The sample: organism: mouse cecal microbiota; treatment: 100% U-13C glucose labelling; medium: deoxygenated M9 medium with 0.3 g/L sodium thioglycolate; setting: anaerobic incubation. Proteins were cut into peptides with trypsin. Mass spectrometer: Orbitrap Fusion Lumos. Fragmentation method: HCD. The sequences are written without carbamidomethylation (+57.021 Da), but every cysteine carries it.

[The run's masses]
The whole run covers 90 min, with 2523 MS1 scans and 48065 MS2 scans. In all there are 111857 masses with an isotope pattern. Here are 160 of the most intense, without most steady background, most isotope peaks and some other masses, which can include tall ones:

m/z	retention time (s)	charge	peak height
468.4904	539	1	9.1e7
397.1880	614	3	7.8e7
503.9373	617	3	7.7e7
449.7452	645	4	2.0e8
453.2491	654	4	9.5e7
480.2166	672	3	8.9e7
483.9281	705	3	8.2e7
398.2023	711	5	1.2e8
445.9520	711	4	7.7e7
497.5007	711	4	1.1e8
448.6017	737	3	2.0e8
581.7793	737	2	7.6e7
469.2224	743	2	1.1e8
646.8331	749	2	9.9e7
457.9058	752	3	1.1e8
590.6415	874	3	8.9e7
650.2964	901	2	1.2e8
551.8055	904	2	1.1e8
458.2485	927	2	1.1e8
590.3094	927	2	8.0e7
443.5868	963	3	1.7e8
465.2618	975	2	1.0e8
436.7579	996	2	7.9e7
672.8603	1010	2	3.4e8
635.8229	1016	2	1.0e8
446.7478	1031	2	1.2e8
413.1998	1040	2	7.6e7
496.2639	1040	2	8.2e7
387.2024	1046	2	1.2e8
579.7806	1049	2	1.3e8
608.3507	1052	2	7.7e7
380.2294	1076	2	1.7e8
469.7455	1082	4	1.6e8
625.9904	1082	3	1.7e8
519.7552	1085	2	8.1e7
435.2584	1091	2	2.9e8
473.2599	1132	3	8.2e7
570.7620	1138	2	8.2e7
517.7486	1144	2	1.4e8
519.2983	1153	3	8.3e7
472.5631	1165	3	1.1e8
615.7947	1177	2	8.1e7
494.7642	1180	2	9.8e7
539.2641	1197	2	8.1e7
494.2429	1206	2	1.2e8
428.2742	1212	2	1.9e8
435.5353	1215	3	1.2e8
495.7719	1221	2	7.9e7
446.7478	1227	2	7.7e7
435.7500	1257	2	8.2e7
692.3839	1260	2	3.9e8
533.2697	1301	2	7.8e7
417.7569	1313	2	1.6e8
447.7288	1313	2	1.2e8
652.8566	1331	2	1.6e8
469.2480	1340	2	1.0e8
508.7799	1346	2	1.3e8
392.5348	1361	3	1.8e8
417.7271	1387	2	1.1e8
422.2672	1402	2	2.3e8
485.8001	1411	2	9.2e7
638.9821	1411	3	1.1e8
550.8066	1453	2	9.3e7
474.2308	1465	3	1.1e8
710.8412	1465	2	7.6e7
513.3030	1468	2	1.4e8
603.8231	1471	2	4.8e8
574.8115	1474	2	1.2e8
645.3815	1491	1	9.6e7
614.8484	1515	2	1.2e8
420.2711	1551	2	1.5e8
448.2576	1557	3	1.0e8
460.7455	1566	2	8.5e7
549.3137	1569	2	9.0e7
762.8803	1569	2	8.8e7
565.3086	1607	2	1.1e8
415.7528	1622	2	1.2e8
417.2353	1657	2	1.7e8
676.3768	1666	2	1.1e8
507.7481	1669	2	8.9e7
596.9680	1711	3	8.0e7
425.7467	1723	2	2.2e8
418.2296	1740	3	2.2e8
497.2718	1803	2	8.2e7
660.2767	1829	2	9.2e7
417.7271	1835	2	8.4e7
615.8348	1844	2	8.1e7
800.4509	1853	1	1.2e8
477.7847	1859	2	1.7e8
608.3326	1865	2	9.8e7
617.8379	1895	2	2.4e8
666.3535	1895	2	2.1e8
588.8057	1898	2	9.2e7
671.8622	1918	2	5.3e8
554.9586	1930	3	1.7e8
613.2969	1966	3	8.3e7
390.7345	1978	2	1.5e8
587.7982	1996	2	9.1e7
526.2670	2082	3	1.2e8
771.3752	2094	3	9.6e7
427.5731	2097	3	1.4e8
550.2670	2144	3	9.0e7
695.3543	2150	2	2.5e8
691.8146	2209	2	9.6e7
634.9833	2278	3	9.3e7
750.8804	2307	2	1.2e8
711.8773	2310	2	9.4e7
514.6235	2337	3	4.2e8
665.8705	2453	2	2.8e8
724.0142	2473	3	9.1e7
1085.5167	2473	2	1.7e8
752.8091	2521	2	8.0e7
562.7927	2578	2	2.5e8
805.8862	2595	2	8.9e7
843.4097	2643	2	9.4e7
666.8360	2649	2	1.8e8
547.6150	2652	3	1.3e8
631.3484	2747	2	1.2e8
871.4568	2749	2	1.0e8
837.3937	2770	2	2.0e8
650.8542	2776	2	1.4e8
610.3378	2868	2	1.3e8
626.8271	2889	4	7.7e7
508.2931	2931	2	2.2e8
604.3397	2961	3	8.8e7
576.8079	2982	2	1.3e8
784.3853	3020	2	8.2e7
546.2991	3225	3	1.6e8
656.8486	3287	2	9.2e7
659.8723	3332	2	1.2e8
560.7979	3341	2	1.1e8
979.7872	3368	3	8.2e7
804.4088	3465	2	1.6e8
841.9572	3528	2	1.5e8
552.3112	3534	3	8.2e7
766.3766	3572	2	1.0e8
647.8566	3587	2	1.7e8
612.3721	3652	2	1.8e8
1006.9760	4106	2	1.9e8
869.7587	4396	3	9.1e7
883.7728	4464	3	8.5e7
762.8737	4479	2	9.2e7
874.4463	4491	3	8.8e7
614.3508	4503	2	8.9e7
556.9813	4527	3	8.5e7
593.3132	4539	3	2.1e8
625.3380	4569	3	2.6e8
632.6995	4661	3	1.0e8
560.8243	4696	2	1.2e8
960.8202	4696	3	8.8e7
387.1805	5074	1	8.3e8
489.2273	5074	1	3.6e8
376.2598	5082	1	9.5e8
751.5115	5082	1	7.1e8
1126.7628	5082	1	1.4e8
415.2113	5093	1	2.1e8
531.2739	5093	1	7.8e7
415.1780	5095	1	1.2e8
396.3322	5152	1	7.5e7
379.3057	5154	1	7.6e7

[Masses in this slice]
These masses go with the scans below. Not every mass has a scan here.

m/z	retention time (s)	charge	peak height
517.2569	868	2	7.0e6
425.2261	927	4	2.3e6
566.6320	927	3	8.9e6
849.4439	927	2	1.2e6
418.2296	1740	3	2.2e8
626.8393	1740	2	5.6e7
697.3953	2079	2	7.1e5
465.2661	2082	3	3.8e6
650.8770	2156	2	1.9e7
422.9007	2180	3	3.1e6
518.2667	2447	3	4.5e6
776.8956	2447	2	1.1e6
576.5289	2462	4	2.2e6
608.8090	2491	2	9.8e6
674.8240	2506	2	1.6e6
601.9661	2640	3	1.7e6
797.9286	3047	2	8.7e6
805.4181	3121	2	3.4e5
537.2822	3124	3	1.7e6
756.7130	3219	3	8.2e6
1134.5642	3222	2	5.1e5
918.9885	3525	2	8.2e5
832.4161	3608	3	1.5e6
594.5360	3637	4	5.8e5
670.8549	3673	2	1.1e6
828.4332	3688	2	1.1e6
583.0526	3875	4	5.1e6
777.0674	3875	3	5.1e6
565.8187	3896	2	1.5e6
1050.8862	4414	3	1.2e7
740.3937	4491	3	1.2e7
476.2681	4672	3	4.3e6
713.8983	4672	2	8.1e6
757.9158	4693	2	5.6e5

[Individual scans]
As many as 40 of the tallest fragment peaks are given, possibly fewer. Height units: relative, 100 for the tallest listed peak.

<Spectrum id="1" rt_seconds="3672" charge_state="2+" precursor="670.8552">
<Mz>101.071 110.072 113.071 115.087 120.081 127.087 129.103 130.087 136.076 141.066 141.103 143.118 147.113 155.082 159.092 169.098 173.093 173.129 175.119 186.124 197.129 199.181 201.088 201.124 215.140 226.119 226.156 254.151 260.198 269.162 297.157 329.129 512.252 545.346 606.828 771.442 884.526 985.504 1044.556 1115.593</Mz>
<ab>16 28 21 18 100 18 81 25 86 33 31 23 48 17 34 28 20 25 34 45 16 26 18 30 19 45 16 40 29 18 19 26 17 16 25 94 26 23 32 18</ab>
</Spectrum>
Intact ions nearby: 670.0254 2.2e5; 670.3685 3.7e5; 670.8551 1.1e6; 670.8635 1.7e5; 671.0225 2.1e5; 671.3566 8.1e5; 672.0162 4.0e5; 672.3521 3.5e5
Peak labels: y1 = 147.113, y2 = 260.198, y4 = 545.346, y6 = 771.442, y7 = 884.526, y8 = 1044.556, y9 = 1115.593, y10 2+ = 606.828, b3 = 226.119, b4 = 297.157, y1-H2O = 129.103, y1-NH3 = 130.087, a2 = 101.071, a4 = 269.162, int PAC = 329.129, int PEWV = 512.252, Imm-W = 159.092
Call: AGPACLPEWVLK
Assignment confidence: 0.99

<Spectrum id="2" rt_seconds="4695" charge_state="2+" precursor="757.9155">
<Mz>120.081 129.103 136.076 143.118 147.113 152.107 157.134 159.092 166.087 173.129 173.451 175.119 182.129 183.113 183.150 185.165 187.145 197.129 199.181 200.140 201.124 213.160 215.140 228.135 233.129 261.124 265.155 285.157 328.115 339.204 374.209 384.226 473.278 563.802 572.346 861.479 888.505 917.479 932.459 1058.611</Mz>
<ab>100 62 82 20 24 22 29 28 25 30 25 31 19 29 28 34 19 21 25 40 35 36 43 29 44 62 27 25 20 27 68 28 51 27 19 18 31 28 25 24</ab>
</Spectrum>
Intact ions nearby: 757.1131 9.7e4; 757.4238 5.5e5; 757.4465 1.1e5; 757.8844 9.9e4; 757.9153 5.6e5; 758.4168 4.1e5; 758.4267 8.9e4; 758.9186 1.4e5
Peak labels: -
Call: not identified

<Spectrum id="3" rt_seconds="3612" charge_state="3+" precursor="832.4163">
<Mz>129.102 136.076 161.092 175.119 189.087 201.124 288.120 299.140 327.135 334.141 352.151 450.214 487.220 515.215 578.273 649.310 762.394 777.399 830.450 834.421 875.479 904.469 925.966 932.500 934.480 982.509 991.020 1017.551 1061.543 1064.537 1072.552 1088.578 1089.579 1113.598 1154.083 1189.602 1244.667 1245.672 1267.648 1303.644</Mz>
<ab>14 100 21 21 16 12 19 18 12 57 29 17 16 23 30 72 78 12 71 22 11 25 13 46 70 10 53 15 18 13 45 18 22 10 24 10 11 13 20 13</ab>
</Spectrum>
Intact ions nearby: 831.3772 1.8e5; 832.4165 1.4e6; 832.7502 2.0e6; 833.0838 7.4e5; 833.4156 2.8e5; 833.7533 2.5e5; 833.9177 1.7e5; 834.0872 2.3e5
Peak labels: y1 = 175.119, y4 = 450.214, y5 = 578.273, y6 = 649.310, y7 = 762.394, y8 = 875.479, y9 = 932.500, y10 = 1061.543, y11 = 1189.602, y12 = 1303.644, y14 2+ = 777.399, y15 2+ = 834.421, y17 2+ = 934.480, y18 2+ = 991.020, y19 2+ = 1072.552, y20 2+ = 1154.083, b2 = 189.087, b3 = 352.151, b4 = 515.215, y17-NH3 2+ = 925.966, y18-NH3 2+ = 982.509, b3-H2O = 334.141, a2 = 161.092, a4 = 487.220, int IS = 201.124, int YY-CO = 299.140, int YY = 327.135, Imm-Y = 136.076
Call: TSYYISLNHLNQEGIIAQSGMR
Assignment confidence: 0.99

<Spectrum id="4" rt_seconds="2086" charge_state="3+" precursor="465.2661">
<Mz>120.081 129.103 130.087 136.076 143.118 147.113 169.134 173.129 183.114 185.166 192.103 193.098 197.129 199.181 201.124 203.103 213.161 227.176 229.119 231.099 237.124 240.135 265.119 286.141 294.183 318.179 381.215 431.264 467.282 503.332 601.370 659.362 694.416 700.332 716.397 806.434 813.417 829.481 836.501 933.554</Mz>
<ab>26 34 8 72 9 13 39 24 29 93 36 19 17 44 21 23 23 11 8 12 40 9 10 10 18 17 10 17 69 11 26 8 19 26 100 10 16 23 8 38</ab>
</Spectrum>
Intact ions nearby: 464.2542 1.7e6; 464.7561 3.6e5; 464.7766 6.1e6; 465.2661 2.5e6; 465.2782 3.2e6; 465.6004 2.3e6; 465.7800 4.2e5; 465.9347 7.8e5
Peak labels: y1 = 147.113, y4 = 503.332, y7 = 836.501, y8 = 933.554, y8 2+ = 467.282, b2 = 265.119, y1-H2O = 129.103, y1-NH3 = 130.087, a2 = 237.124, int PVP = 294.183, Imm-Y = 136.076
Call: YTPVPGYLSLRK
Assignment confidence: 0.90

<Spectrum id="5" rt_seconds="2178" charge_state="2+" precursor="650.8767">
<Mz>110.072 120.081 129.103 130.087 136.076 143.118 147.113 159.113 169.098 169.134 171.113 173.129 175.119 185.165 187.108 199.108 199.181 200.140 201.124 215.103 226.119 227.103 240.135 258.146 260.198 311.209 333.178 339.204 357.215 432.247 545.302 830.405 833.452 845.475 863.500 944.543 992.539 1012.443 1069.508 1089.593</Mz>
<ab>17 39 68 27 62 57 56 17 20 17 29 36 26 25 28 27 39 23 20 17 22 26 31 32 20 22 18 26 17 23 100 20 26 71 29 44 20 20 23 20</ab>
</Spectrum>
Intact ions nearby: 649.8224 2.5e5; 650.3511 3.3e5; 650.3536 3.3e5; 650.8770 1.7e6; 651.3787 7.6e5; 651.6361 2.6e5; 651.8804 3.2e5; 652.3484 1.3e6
Peak labels: y1 = 147.113, y3 = 333.178, y4 = 432.247, y9 = 845.475, y10 = 944.543, b2 = 171.113, b3 = 258.146, b4 = 357.215, y1-H2O = 129.103, y1-NH3 = 130.087, b3-H2O = 240.135, b4-H2O = 339.204, a2 = 143.118
Call: LGSVVGSVAVVGEK
Assignment confidence: 0.99

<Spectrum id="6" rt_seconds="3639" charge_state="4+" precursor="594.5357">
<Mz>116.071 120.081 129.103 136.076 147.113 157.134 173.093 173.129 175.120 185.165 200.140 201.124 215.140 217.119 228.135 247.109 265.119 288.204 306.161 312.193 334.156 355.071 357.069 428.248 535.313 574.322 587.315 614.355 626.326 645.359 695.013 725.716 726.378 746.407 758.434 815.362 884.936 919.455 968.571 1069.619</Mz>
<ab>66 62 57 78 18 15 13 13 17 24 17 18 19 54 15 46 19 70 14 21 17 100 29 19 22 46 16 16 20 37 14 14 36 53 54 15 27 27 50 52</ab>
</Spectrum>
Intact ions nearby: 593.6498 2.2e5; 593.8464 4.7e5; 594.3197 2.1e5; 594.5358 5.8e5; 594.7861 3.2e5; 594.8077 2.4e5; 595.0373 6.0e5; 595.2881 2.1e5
Peak labels: y1 = 175.120, y2 = 288.204, y10 2+ = 626.326, y14 2+ = 884.936, y17 3+ = 695.013, y7-NH3 = 919.455, b7-H2O = 815.362, a2 = 265.119, Imm-F = 120.081, Imm-Y = 136.076
Call: EYADKPEYQAMLEKEFDIR
Assignment confidence: 0.90

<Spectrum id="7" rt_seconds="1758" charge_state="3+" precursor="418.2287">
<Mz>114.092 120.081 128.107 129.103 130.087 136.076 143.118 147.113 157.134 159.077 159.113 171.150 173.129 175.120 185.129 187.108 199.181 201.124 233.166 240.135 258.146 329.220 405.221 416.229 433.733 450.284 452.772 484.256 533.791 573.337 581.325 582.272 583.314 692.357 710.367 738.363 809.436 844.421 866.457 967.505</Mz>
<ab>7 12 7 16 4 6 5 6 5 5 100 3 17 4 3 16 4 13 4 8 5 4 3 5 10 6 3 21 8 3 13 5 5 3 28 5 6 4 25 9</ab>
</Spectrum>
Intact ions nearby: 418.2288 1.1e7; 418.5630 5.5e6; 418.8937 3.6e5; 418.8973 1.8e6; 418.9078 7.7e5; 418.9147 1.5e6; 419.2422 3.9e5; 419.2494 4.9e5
Peak labels: y1 = 147.113, y3 = 450.284, y4 = 581.325, y5 = 710.367, y6 = 809.436, y6 2+ = 405.221, y7 = 866.457, y7 2+ = 433.733, y8 = 967.505, y8 2+ = 484.256, y9 2+ = 533.791, b2 = 187.108, y1-H2O = 129.103, y1-NH3 = 130.087, y5-H2O = 692.357, a2 = 159.113, int TG = 159.077, int VT-CO = 173.129, int VT = 201.124, int VTG-H2O = 240.135, int VTG = 258.146, Imm-F = 120.081
Call: SVVTGVEMFRK
Assignment confidence: 0.99

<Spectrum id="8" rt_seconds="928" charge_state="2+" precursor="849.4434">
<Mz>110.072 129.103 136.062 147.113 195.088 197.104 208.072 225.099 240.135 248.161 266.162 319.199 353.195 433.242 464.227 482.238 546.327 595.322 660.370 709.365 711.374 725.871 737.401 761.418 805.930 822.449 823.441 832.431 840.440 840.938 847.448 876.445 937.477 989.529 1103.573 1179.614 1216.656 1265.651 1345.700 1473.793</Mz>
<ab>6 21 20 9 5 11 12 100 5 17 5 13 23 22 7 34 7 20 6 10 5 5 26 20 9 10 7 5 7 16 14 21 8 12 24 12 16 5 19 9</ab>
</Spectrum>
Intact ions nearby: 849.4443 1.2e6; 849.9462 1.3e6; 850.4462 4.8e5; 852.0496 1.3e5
Peak labels: y1 = 147.113, y2 = 248.161, y3 = 319.199, y4 = 433.242, y5 = 546.327, y6 = 660.370, y7 = 761.418, y8 = 876.445, y9 = 989.529, y10 = 1103.573, y11 = 1216.656, y12 = 1345.700, y13 = 1473.793, y13 2+ = 737.401, y14 2+ = 805.930, b2 = 225.099, b3 = 353.195, b4 = 482.238, b5 = 595.322, b6 = 709.365, b7 = 822.449, b8 = 937.477, b11 = 1265.651, b13 2+ = 725.871, y1-H2O = 129.103, b4-H2O = 464.227, a2 = 197.104, p-H2O 2+ = 840.440, p-NH3 2+ = 840.938, int HK = 266.162, Imm-H = 110.072
Call: SHKELNIDTNINATK
Assignment confidence: 0.99

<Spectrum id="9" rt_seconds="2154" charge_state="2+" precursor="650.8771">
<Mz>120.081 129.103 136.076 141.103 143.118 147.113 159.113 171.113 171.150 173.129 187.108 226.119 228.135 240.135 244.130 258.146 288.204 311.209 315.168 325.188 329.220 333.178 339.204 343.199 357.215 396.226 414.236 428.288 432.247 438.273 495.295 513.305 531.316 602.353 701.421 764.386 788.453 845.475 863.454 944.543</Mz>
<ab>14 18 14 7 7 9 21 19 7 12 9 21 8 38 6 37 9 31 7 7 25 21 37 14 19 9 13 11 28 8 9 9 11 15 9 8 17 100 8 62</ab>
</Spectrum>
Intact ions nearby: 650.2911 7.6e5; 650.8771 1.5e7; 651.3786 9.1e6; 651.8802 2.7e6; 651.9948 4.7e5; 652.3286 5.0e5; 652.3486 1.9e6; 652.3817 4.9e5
The same precursor as scan 5 and at about the same time. Recurring here: scan 5's b2, b3, b4, y1, y3, y4, y9 and y10.
Peak labels: y1 = 147.113, y3 = 333.178, y4 = 432.247, y5 = 531.316, y6 = 602.353, y7 = 701.421, y8 = 788.453, y9 = 845.475, y10 = 944.543, b2 = 171.113, b3 = 258.146, b4 = 357.215, b6 = 513.305, y1-H2O = 129.103, y3-H2O = 315.168, y4-H2O = 414.236, b3-H2O = 240.135, b4-H2O = 339.204, b5-H2O = 438.273, b6-H2O = 495.295, a2 = 143.118, a4 = 329.220, int SV-CO = 159.113, int SV = 187.108, int GSV-H2O = 226.119, int GSV = 244.130, int GSVV = 343.199
Call: LGSVVGSVAVVGEK
Assignment confidence: 0.99

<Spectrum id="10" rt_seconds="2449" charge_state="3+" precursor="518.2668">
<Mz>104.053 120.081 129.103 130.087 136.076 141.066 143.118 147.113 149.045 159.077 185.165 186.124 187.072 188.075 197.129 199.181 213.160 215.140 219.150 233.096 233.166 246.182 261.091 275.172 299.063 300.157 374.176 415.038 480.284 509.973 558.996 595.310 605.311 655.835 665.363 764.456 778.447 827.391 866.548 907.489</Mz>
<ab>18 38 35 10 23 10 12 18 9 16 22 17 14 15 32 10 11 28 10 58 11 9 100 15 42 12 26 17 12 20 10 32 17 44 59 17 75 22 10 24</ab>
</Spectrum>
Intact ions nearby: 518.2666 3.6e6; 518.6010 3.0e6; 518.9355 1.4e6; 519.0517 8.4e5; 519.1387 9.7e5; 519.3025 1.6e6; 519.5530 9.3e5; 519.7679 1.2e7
Peak labels: y1 = 147.113, y2 = 246.182, y3 2+ = 197.129, y4 = 480.284, y5 = 595.310, y10 2+ = 605.311, y11 2+ = 655.835, y1-H2O = 129.103, y1-NH3 = 130.087, b7-H2O = 827.391, a2 = 215.140, Imm-F = 120.081
Call: ELTTRDEIDSFVK
Assignment confidence: 0.99

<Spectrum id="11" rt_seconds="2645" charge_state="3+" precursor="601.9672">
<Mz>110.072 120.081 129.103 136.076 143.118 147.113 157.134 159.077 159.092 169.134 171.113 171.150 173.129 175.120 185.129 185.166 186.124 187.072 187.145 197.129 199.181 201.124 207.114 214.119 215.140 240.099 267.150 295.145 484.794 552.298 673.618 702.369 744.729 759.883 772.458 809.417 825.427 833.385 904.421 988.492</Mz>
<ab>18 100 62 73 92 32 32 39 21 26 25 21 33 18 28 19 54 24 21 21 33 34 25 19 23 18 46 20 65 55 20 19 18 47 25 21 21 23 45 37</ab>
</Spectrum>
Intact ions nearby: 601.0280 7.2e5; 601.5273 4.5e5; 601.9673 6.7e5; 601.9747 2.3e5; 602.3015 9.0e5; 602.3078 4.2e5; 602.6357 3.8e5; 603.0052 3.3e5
Peak labels: y1 = 175.120, y12 2+ = 702.369, y13 2+ = 759.883, y14 2+ = 809.417, b2 = 187.072, a2 = 159.077, Imm-H = 110.072, Imm-Y = 136.076
Call: DAVDAYLAEVSHKTER
Assignment confidence: 0.90

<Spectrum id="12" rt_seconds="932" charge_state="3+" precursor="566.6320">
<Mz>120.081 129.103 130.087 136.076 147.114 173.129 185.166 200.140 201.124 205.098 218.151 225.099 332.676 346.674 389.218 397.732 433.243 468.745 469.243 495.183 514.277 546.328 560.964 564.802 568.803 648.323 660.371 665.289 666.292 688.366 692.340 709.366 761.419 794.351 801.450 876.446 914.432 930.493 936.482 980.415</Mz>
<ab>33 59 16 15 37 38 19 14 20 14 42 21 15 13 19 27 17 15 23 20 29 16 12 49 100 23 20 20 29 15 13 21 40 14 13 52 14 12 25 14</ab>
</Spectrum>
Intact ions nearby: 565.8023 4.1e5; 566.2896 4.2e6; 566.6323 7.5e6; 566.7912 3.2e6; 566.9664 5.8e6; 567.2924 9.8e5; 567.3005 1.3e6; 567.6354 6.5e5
Same neutral mass as scan 8, in a different charge state and at about the same time. Shared peaks include scan 8's b2, b6, y1, y4, y5, y6, y7 and y8.
Peak labels: y1 = 147.114, y4 = 433.243, y5 = 546.328, y6 = 660.371, y7 = 761.419, y8 = 876.446, b2 = 225.099, b6 = 709.366, b8 2+ = 469.243, y1-H2O = 129.103, y1-NH3 = 130.087, b6-NH3 = 692.340, b6-NH3 2+ = 346.674, p-NH3 3+ = 560.964
Call: SHKELNIDTNINATK
Assignment confidence: 0.98

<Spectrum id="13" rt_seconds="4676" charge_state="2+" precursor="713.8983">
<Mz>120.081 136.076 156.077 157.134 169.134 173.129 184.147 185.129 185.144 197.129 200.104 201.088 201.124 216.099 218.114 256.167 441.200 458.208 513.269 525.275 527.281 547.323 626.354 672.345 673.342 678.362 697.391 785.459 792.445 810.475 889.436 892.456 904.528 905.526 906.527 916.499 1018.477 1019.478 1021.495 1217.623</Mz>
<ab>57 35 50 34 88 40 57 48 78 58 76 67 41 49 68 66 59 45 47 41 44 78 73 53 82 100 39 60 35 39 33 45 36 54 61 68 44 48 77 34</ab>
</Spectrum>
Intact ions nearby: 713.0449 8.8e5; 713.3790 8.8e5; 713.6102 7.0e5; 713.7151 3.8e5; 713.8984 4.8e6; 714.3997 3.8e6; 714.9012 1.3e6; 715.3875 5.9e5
Peak labels: y2 = 218.114, b2 = 185.129, b3 = 256.167, b7 = 626.354, b9 = 810.475, y2-H2O = 200.104, y2-NH3 = 201.088, a2 = 157.134
Call: IAAVEAAIAALSQQA
Assignment confidence: 0.90

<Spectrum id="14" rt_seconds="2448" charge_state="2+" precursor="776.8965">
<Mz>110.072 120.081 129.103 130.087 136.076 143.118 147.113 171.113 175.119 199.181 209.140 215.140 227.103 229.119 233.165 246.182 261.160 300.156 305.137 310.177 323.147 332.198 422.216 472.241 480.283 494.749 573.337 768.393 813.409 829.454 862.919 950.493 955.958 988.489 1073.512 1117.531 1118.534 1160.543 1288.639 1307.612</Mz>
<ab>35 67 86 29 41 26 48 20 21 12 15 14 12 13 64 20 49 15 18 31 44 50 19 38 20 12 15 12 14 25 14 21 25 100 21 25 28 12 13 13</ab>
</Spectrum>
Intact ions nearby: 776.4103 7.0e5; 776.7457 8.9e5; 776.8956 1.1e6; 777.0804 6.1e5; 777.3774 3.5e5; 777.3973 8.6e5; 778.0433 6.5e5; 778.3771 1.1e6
The same neutral mass as scan 10, at another charge and at about the same time. Shared peaks include that scan's y1, y2 and y4.
Peak labels: y1 = 147.113, y2 = 246.182, y4 = 480.283, b9 = 1073.512, b10 = 1160.543, b11 = 1307.612, y1-H2O = 129.103, y1-NH3 = 130.087, a2 = 215.140, Imm-F = 120.081
Call: ELTTRDEIDSFVK
Assignment confidence: 0.90

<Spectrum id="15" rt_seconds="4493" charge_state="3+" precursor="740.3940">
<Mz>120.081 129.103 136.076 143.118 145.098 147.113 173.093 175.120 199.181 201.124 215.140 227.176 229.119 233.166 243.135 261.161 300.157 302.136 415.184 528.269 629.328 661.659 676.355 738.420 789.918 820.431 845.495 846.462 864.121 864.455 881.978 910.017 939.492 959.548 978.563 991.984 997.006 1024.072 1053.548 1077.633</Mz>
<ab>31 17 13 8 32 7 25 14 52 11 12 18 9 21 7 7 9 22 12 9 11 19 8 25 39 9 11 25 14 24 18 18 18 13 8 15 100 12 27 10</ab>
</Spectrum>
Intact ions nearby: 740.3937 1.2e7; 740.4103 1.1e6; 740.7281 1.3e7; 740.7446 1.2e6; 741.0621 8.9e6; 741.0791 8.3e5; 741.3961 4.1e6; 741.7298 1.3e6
Peak labels: y1 = 175.120, y12 2+ = 676.355, y14 2+ = 789.918, y15 2+ = 846.462, y16 2+ = 881.978, y17 2+ = 939.492, y18 2+ = 997.006, y19 2+ = 1053.548, b2 = 227.176, b5 = 528.269, a2 = 199.181, int LS = 201.124, int IT = 215.140, int LD = 229.119, int DAL = 300.157, int LDDA = 415.184, Imm-Y = 136.076
Call: ILDDALVQAAALSDRYITDR
Assignment confidence: 0.90

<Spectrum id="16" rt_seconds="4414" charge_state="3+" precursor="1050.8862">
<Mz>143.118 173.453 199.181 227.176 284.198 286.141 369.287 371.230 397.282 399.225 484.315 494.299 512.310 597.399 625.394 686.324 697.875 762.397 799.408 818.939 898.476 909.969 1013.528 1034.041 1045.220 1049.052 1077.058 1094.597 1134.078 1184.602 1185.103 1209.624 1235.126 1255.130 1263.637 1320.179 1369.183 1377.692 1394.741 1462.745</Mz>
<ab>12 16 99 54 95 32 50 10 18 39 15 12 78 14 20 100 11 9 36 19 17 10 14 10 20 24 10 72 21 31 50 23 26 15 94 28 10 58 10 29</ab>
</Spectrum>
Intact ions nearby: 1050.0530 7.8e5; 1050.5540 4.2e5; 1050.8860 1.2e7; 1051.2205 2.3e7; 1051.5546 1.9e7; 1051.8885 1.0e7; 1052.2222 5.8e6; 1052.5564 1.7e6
Peak labels: y6 = 686.324, y7 = 799.408, y8 = 898.476, y10 = 1094.597, y11 = 1209.624, y13 = 1394.741, y13 2+ = 697.875, y14 2+ = 762.397, y15 2+ = 818.939, y20 2+ = 1077.058, y21 2+ = 1134.078, y22 2+ = 1184.602, y23 2+ = 1235.126, y24 2+ = 1263.637, y25 2+ = 1320.179, y26 2+ = 1377.692, y28 2+ = 1462.745, b2 = 227.176, b3 = 284.198, b4 = 397.282, b5 = 512.310, b6 = 625.394, y24-NH3 2+ = 1255.130, y26-NH3 2+ = 1369.183, b5-H2O = 494.299, a2 = 199.181, a4 = 369.287, a5 = 484.315, a6 = 597.399, p-NH3 3+ = 1045.220, int GID = 286.141, int IGID = 399.225, y22 2+ 13C = 1185.103
Call: IIGIDLGTTNSCVAVLEGKDPVVIPNNEGR
Assignment confidence: 0.99

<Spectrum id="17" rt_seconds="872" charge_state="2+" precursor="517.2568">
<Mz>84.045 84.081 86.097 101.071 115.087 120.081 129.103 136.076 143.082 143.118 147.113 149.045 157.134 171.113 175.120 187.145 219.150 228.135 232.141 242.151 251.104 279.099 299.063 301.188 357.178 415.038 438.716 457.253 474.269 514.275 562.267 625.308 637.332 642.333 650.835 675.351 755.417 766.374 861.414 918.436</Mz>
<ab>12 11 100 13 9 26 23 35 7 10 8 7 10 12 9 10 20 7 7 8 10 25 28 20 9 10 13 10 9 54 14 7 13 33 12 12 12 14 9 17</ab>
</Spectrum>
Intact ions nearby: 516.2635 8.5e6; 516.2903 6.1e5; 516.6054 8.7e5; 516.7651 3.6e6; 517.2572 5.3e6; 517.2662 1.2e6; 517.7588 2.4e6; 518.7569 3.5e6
Peak labels: y1 = 175.120, y4 = 457.253, y5 = 514.275, y6 = 642.333, y7 = 755.417, b2 = 279.099, y6-NH3 = 625.308, a2 = 251.104, int IQ = 242.151, Imm-Q-NH3 = 84.045, Imm-L/I = 86.097, Imm-Q = 101.071, Imm-Y = 136.076
Call: YDIQGPNAR
Assignment confidence: 0.99
Likely also present: LGGEITCPGK (2+, m/z 516.26): y1 = 147.113, b2 = 171.113, b3 = 228.135, y3 = 301.188, b4 = 357.178, y5 = 562.267, y6 = 675.351, y8 = 861.414, y9 = 918.436

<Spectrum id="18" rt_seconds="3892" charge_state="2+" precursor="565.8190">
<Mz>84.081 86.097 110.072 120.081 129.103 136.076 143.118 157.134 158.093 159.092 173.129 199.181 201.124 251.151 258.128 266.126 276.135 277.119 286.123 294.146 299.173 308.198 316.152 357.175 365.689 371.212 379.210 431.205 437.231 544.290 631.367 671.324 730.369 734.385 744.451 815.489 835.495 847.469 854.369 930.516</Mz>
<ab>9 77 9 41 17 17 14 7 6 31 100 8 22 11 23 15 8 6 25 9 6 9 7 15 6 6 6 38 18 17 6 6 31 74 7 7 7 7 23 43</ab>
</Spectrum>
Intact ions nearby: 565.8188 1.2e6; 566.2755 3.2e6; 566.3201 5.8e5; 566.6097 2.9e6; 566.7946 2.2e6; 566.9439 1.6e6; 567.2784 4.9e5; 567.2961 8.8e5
Peak labels: y5 = 631.367, y6 = 744.451, y7 = 815.489, y8 = 930.516, b2 = 201.124, b3 = 316.152, y1-H2O = 129.103, a2 = 173.129, Imm-K-NH3 = 84.081, Imm-L/I = 86.097
Call: TVDALEELLK
Assignment confidence: 0.90

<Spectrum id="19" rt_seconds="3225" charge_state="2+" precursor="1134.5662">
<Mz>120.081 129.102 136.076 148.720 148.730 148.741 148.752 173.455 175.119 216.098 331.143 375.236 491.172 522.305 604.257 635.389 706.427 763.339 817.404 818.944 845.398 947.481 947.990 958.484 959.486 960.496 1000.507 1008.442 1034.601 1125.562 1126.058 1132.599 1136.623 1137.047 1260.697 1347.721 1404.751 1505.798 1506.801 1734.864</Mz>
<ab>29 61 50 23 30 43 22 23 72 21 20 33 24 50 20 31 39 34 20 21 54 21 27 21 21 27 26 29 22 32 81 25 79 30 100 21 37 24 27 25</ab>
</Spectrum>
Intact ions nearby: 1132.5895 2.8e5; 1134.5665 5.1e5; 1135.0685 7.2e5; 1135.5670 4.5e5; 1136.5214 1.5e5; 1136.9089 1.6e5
Peak labels: y1 = 175.119, y3 = 375.236, y4 = 522.305, y5 = 635.389, y6 = 706.427, y9 = 1034.601, y11 = 1260.697, y12 = 1347.721, y13 = 1404.751, y14 = 1505.798, y16 = 1734.864, y18 2+ = 960.496, b7 = 763.339, b10 = 1008.442, b3-H2O = 331.143, p-H2O 2+ = 1125.562, p-NH3 2+ = 1126.058, int SQ = 216.098, Imm-F = 120.081, Imm-Y = 136.076, y14 13C = 1506.801
Call: YGQGKNDTGSPESQIALFSIR
Assignment confidence: 0.99

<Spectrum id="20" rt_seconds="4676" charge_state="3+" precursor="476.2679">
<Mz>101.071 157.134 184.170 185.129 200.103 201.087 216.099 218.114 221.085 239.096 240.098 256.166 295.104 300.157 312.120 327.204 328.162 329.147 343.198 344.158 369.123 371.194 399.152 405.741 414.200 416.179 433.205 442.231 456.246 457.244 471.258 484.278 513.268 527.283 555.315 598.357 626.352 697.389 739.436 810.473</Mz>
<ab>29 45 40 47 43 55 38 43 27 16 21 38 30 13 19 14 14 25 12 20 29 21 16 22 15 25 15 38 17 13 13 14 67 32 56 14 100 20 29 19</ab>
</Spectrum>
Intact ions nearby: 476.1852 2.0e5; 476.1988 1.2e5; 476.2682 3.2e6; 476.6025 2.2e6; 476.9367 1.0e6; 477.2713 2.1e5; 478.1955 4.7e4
The same neutral mass as scan 13, in a different charge state and at about the same time. The peaks in common include that scan's b2, b3, b7, b9 and y2.
Peak labels: y2 = 218.114, y4 = 433.205, b2 = 185.129, b3 = 256.166, b5 = 484.278, b6 = 555.315, b7 = 626.352, b8 = 739.436, b9 = 810.473, y2-H2O = 200.103, y2-NH3 = 201.087, y3-H2O = 328.162, y3-NH3 = 329.147, y4-NH3 = 416.179, a2 = 157.134, a7 = 598.357, int SQ = 216.099, int AVE = 300.157, int AAIA = 327.204, int AALS = 343.198, int SQQ = 344.158, int AAVE = 371.194, int LSQQ = 457.244, Imm-Q = 101.071
Call: IAAVEAAIAALSQQA
Assignment confidence: 0.99

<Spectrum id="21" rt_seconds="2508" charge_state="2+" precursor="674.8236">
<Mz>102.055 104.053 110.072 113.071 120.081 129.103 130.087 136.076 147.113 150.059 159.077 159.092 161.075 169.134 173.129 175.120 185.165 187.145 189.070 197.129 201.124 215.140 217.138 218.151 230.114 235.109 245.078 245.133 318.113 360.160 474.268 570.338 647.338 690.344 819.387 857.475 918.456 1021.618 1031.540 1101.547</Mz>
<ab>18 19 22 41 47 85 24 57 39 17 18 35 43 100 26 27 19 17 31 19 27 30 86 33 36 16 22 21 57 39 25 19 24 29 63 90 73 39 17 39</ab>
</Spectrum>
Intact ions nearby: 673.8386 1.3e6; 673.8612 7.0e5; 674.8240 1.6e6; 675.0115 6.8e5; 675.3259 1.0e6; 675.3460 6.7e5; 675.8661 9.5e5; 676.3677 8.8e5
Peak labels: y1 = 175.120, y4 = 474.268, y6 = 690.344, y7 = 819.387, y8 = 918.456, y9 = 1031.540, b2 = 189.070, b3 = 318.113, a2 = 161.075, Imm-E = 102.055, Imm-M = 104.053
Call: GMEIVETDLGER
Assignment confidence: 0.99

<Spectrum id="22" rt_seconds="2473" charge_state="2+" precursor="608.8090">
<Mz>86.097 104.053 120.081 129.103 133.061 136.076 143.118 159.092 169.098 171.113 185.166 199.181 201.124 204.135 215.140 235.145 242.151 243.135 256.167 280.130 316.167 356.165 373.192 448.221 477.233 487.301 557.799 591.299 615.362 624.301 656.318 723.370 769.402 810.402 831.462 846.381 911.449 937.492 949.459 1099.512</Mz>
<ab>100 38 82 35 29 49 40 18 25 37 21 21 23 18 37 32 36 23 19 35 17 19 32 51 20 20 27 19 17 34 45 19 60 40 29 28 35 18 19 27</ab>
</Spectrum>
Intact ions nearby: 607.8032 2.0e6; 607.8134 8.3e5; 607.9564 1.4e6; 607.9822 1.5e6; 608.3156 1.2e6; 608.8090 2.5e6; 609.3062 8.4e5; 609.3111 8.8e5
Peak labels: y1 = 133.061, y2 = 280.130, y4 = 448.221, b2 = 171.113, b7 = 656.318, b8 = 769.402, b10 = 937.492, a2 = 143.118, int PA = 169.098, int PAF = 316.167, Imm-L/I = 86.097, Imm-F = 120.081, Imm-Y = 136.076
Call: AVHGGYAIPAFN
Assignment confidence: 0.85
Could also be: anything else, probability 0.15

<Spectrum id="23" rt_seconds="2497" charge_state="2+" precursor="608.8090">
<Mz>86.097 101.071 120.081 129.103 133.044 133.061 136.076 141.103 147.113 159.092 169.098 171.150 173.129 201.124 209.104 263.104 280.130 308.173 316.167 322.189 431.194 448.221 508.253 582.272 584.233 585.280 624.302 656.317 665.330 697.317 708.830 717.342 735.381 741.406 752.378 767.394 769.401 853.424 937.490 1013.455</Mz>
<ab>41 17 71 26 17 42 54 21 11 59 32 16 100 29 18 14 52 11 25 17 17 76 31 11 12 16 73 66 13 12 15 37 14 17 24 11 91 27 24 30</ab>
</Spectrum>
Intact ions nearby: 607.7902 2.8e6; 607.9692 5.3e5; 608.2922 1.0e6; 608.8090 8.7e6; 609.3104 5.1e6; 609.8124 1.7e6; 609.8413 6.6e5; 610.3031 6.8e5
Same precursor as scan 22 and at about the same time. Recurring here: scan 22's b7, b8, b10, y1, y2 and y4.
Peak labels: y1 = 133.061, y2 = 280.130, y4 = 448.221, b3 = 308.173, b6 = 585.280, b7 = 656.317, b8 = 769.401, b10 = 937.490, y2-NH3 = 263.104, y4-NH3 = 431.194, a8 = 741.406, int PA-CO = 141.103, int PA = 169.098, int PAF = 316.167, Imm-L/I = 86.097, Imm-F = 120.081, Imm-Y = 136.076
Call: AVHGGYAIPAFN
Assignment confidence: 0.99

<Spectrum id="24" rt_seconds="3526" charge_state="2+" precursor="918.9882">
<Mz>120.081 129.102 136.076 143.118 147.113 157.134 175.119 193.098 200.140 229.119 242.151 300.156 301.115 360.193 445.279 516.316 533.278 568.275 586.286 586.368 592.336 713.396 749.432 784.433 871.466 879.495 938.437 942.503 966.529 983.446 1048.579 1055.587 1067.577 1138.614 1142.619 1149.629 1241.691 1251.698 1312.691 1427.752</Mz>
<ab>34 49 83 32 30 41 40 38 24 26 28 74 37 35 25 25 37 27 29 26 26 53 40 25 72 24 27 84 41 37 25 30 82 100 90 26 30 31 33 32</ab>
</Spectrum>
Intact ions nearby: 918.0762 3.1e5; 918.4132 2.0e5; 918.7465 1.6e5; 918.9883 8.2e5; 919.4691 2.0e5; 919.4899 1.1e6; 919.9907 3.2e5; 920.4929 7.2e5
Peak labels: y1 = 147.113, y4 = 445.279, y5 = 516.316, y8 = 879.495, y9 = 966.529, y10 = 1067.577, y11 = 1138.614, y12 = 1251.698, b3 = 242.151, b7 = 586.286, y1-H2O = 129.102, b7-H2O = 568.275, a2 = 157.134, int GGAD = 301.115, Imm-Y = 136.076
Call: ALGGADTLATSYSLAQAVK
Assignment confidence: 0.99

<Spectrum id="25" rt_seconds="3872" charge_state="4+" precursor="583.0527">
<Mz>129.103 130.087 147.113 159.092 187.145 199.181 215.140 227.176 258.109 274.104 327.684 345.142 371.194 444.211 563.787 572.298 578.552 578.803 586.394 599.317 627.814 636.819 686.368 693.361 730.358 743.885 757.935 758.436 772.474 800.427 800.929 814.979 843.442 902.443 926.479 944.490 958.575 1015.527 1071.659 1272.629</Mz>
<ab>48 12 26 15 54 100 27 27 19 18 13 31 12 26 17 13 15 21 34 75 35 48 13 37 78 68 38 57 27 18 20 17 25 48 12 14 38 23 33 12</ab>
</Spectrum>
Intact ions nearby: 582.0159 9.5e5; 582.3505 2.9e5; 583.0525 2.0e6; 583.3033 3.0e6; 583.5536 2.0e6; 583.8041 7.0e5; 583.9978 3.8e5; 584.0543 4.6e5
Peak labels: y1 = 147.113, y6 = 686.368, y8 = 902.443, y9 = 1015.527, y10 2+ = 572.298, y11 = 1272.629, y11 2+ = 636.819, y12 2+ = 693.361, y13 2+ = 743.885, y14 2+ = 800.427, b6 = 599.317, b7 = 730.358, b8 = 843.442, b9 = 944.490, y1-H2O = 129.103, y1-NH3 = 130.087, y10-NH3 2+ = 563.787, y11-H2O 2+ = 627.814, b9-H2O = 926.479, p-H2O 4+ = 578.552, p-NH3 4+ = 578.803, int LT-CO = 187.145, int LT = 215.140, int EQ = 258.109, int IEQ = 371.194, y14 2+ 13C = 800.929
Call: KIGGQDMLTIEQISEHMSAIK
Assignment confidence: 0.99

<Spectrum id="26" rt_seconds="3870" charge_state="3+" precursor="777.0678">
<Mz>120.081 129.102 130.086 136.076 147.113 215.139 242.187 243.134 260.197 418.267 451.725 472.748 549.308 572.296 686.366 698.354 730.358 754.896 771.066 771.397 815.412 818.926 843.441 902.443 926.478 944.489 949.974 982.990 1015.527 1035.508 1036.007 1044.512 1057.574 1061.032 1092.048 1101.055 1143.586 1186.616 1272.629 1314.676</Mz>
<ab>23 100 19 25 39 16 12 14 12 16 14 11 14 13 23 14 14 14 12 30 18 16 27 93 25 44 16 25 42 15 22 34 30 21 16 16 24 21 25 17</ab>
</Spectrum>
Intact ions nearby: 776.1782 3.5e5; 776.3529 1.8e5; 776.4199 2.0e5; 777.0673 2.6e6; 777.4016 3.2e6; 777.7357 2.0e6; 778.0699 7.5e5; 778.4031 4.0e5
The same neutral mass as scan 25, in a different charge state and at about the same time. Recurring here: scan 25's b8, b9, y1, y6, y8, y9, y10 2+ and y11.
Peak labels: y1 = 147.113, y2 = 260.197, y4 = 418.267, y5 = 549.308, y6 = 686.366, y7 = 815.412, y8 = 902.443, y8 2+ = 451.725, y9 = 1015.527, y10 = 1143.586, y10 2+ = 572.296, y11 = 1272.629, y19 2+ = 1044.512, y20 2+ = 1101.055, b2 = 242.187, b7 = 730.358, b8 = 843.441, b9 = 944.489, b9 2+ = 472.748, b10 = 1057.574, b11 = 1186.616, b12 = 1314.676, b19 2+ = 1035.508, b20 2+ = 1092.048, y1-H2O = 129.102, y1-NH3 = 130.086, y19-NH3 2+ = 1036.007, b9-H2O = 926.478, p-H2O 3+ = 771.066, p-NH3 3+ = 771.397, int LT = 215.139, int IE = 243.134
Call: KIGGQDMLTIEQISEHMSAIK
Assignment confidence: 0.99

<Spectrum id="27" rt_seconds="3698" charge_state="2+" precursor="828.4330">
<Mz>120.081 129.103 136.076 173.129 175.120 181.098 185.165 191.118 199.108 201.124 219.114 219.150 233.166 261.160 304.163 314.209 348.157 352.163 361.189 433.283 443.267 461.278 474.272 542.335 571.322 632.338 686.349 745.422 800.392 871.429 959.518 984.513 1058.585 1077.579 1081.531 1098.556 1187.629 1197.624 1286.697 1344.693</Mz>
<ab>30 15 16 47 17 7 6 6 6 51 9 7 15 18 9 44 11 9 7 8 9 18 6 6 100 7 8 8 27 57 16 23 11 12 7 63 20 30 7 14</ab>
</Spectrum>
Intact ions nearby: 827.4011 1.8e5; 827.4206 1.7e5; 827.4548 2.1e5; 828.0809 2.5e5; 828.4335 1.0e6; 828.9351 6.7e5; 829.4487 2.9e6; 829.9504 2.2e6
Peak labels: y1 = 175.120, y6 = 632.338, y7 = 745.422, y9 = 959.518, y10 = 1058.585, y11 = 1187.629, y12 = 1286.697, b4-H2O = 352.163
Call: GNPTVEVDVILESGAR
Assignment confidence: 0.90

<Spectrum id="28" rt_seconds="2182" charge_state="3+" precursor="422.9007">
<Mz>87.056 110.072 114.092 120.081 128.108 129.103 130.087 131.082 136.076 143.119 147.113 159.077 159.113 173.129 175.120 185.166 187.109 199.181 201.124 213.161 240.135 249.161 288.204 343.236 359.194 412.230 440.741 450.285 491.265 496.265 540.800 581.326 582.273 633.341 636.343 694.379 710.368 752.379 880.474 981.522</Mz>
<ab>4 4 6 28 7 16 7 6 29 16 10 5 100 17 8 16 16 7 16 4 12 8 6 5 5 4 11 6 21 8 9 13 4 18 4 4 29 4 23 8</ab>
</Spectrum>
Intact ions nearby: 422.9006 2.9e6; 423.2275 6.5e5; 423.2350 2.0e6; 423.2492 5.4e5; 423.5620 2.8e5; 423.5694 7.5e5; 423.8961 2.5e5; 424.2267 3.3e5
Peak labels: y1 = 147.113, y3 = 450.285, y4 = 581.326, y6 2+ = 412.230, y7 = 880.474, y7 2+ = 440.741, y8 = 981.522, y8 2+ = 491.265, y9 2+ = 540.800, b2 = 187.109, y1-H2O = 129.103, y1-NH3 = 130.087, a2 = 159.113, int TG-CO = 131.082, int TG = 159.077, int VT-CO = 173.129, int VT = 201.124, Imm-F = 120.081
Call: SVVTGVE[Methyl]MFRK
Assignment confidence: 0.25
Could also be: anything else, probability 0.75

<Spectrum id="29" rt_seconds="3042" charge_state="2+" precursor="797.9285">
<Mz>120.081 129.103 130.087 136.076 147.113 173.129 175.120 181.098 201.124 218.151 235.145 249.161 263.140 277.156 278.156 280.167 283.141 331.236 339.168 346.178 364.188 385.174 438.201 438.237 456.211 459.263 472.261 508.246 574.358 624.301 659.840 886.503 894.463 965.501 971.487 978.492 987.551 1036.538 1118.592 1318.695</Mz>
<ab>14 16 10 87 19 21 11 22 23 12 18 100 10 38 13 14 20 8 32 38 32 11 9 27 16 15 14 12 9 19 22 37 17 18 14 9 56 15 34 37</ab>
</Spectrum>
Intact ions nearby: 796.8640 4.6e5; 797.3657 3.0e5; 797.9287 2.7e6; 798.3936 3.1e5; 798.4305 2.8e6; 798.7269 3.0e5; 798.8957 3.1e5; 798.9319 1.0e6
Peak labels: y1 = 147.113, y2 = 218.151, y3 = 331.236, y6 = 574.358, y9 = 886.503, y10 = 987.551, y11 = 1118.592, b2 = 277.156, b3 = 364.188, y1-H2O = 129.103, y1-NH3 = 130.087, y2-NH3 = 201.124, b3-H2O = 346.178, b4-H2O = 459.263, a2 = 249.161, int PQG = 283.141, Imm-Y = 136.076
Call: YISLMTSPQGSVLAK
Assignment confidence: 0.99

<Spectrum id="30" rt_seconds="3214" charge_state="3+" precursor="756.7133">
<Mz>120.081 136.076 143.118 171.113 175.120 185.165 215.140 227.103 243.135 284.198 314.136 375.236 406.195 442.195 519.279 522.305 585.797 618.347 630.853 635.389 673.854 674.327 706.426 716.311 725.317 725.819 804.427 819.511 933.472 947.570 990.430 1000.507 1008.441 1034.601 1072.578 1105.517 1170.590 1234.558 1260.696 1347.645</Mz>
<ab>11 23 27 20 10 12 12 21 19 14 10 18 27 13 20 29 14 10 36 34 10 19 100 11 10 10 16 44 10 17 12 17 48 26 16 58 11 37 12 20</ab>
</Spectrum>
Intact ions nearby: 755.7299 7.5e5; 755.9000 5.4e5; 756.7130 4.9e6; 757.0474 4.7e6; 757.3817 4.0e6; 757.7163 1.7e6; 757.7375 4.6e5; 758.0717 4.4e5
The same neutral mass as scan 19, at another charge and at about the same time. Shared peaks include scan 19's b10, y1, y3, y4, y5, y6, y9 and y11.
Peak labels: y1 = 175.120, y3 = 375.236, y4 = 522.305, y5 = 635.389, y6 = 706.426, y7 = 819.511, y8 = 947.570, y9 = 1034.601, y11 = 1260.696, y11 2+ = 630.853, b10 = 1008.441, b14 2+ = 725.317, b10-H2O = 990.430, b14-H2O 2+ = 716.311, int PE = 227.103, int SPE = 314.136, int PESQ = 442.195, Imm-F = 120.081, Imm-Y = 136.076, b14 2+ 13C = 725.819
Call: YGQGKNDTGSPESQIALFSIR
Assignment confidence: 0.90

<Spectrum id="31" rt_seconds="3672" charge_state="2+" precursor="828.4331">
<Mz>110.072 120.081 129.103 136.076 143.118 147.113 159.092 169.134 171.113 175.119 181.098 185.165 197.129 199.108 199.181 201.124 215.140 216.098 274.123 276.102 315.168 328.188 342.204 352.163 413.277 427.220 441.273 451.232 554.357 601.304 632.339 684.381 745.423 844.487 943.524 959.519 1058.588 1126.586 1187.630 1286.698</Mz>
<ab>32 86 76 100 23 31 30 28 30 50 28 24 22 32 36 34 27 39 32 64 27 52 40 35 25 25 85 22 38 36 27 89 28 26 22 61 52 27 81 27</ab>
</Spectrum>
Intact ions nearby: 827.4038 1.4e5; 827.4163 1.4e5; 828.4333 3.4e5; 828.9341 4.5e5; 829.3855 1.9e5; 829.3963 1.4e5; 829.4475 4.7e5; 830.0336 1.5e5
Same precursor as scan 27 and at about the same time. Recurring here: that scan's y1, y6, y7, y9, y10, y11 and y12.
Peak labels: y1 = 175.119, y6 = 632.339, y7 = 745.423, y8 = 844.487, y9 = 959.519, y10 = 1058.588, y11 = 1187.630, y12 = 1286.698, b4-H2O = 352.163, b5-H2O = 451.232, int SGA = 216.098, int VEV = 328.188, int PTVE = 427.220, int DVIL = 441.273
Call: GNPTVEVDVILESGAR
Assignment confidence: 0.99

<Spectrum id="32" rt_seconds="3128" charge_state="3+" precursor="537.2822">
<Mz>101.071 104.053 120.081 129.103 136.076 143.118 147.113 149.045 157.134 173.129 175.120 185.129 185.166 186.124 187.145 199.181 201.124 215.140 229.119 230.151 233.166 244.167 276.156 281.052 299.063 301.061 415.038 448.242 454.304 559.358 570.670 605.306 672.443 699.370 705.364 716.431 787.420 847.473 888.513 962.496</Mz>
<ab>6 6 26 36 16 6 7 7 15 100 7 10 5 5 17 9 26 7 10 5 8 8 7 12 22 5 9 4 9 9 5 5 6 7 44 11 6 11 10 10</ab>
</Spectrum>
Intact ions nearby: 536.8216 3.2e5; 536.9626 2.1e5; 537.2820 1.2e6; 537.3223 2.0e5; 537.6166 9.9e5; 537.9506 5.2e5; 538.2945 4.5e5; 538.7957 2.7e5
Peak labels: y2 = 276.156, y4 = 448.242, y10 2+ = 605.306, y12 2+ = 705.364, b2 = 201.124, a2 = 173.129, Imm-F = 120.081
Call: TVSLDEFKEIATKE
Assignment confidence: 0.90

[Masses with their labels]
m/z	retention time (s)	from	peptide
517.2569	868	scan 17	YDIQGPNAR
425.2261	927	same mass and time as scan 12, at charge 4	SHKELNIDTNINATK
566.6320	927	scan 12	SHKELNIDTNINATK
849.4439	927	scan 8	SHKELNIDTNINATK
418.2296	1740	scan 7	SVVTGVEMFRK
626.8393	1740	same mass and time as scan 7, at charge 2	SVVTGVEMFRK
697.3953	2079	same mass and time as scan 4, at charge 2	YTPVPGYLSLRK
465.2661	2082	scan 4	YTPVPGYLSLRK
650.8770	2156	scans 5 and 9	LGSVVGSVAVVGEK
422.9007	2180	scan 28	SVVTGVE[Methyl]MFRK (only a guess)
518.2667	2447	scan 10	ELTTRDEIDSFVK
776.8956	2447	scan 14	ELTTRDEIDSFVK
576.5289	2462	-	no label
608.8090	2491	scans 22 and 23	AVHGGYAIPAFN
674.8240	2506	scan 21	GMEIVETDLGER
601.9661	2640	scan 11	DAVDAYLAEVSHKTER
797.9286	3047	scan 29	YISLMTSPQGSVLAK
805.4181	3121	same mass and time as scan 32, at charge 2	TVSLDEFKEIATKE
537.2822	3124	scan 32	TVSLDEFKEIATKE
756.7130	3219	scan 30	YGQGKNDTGSPESQIALFSIR
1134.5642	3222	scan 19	YGQGKNDTGSPESQIALFSIR
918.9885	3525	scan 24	ALGGADTLATSYSLAQAVK
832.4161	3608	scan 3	TSYYISLNHLNQEGIIAQSGMR
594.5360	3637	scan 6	EYADKPEYQAMLEKEFDIR
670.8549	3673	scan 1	AGPACLPEWVLK
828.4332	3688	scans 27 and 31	GNPTVEVDVILESGAR
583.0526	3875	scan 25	KIGGQDMLTIEQISEHMSAIK
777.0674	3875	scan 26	KIGGQDMLTIEQISEHMSAIK
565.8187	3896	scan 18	TVDALEELLK
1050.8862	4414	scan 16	IIGIDLGTTNSCVAVLEGKDPVVIPNNEGR
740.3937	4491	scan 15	ILDDALVQAAALSDRYITDR
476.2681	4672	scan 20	IAAVEAAIAALSQQA
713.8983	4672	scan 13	IAAVEAAIAALSQQA
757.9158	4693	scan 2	no label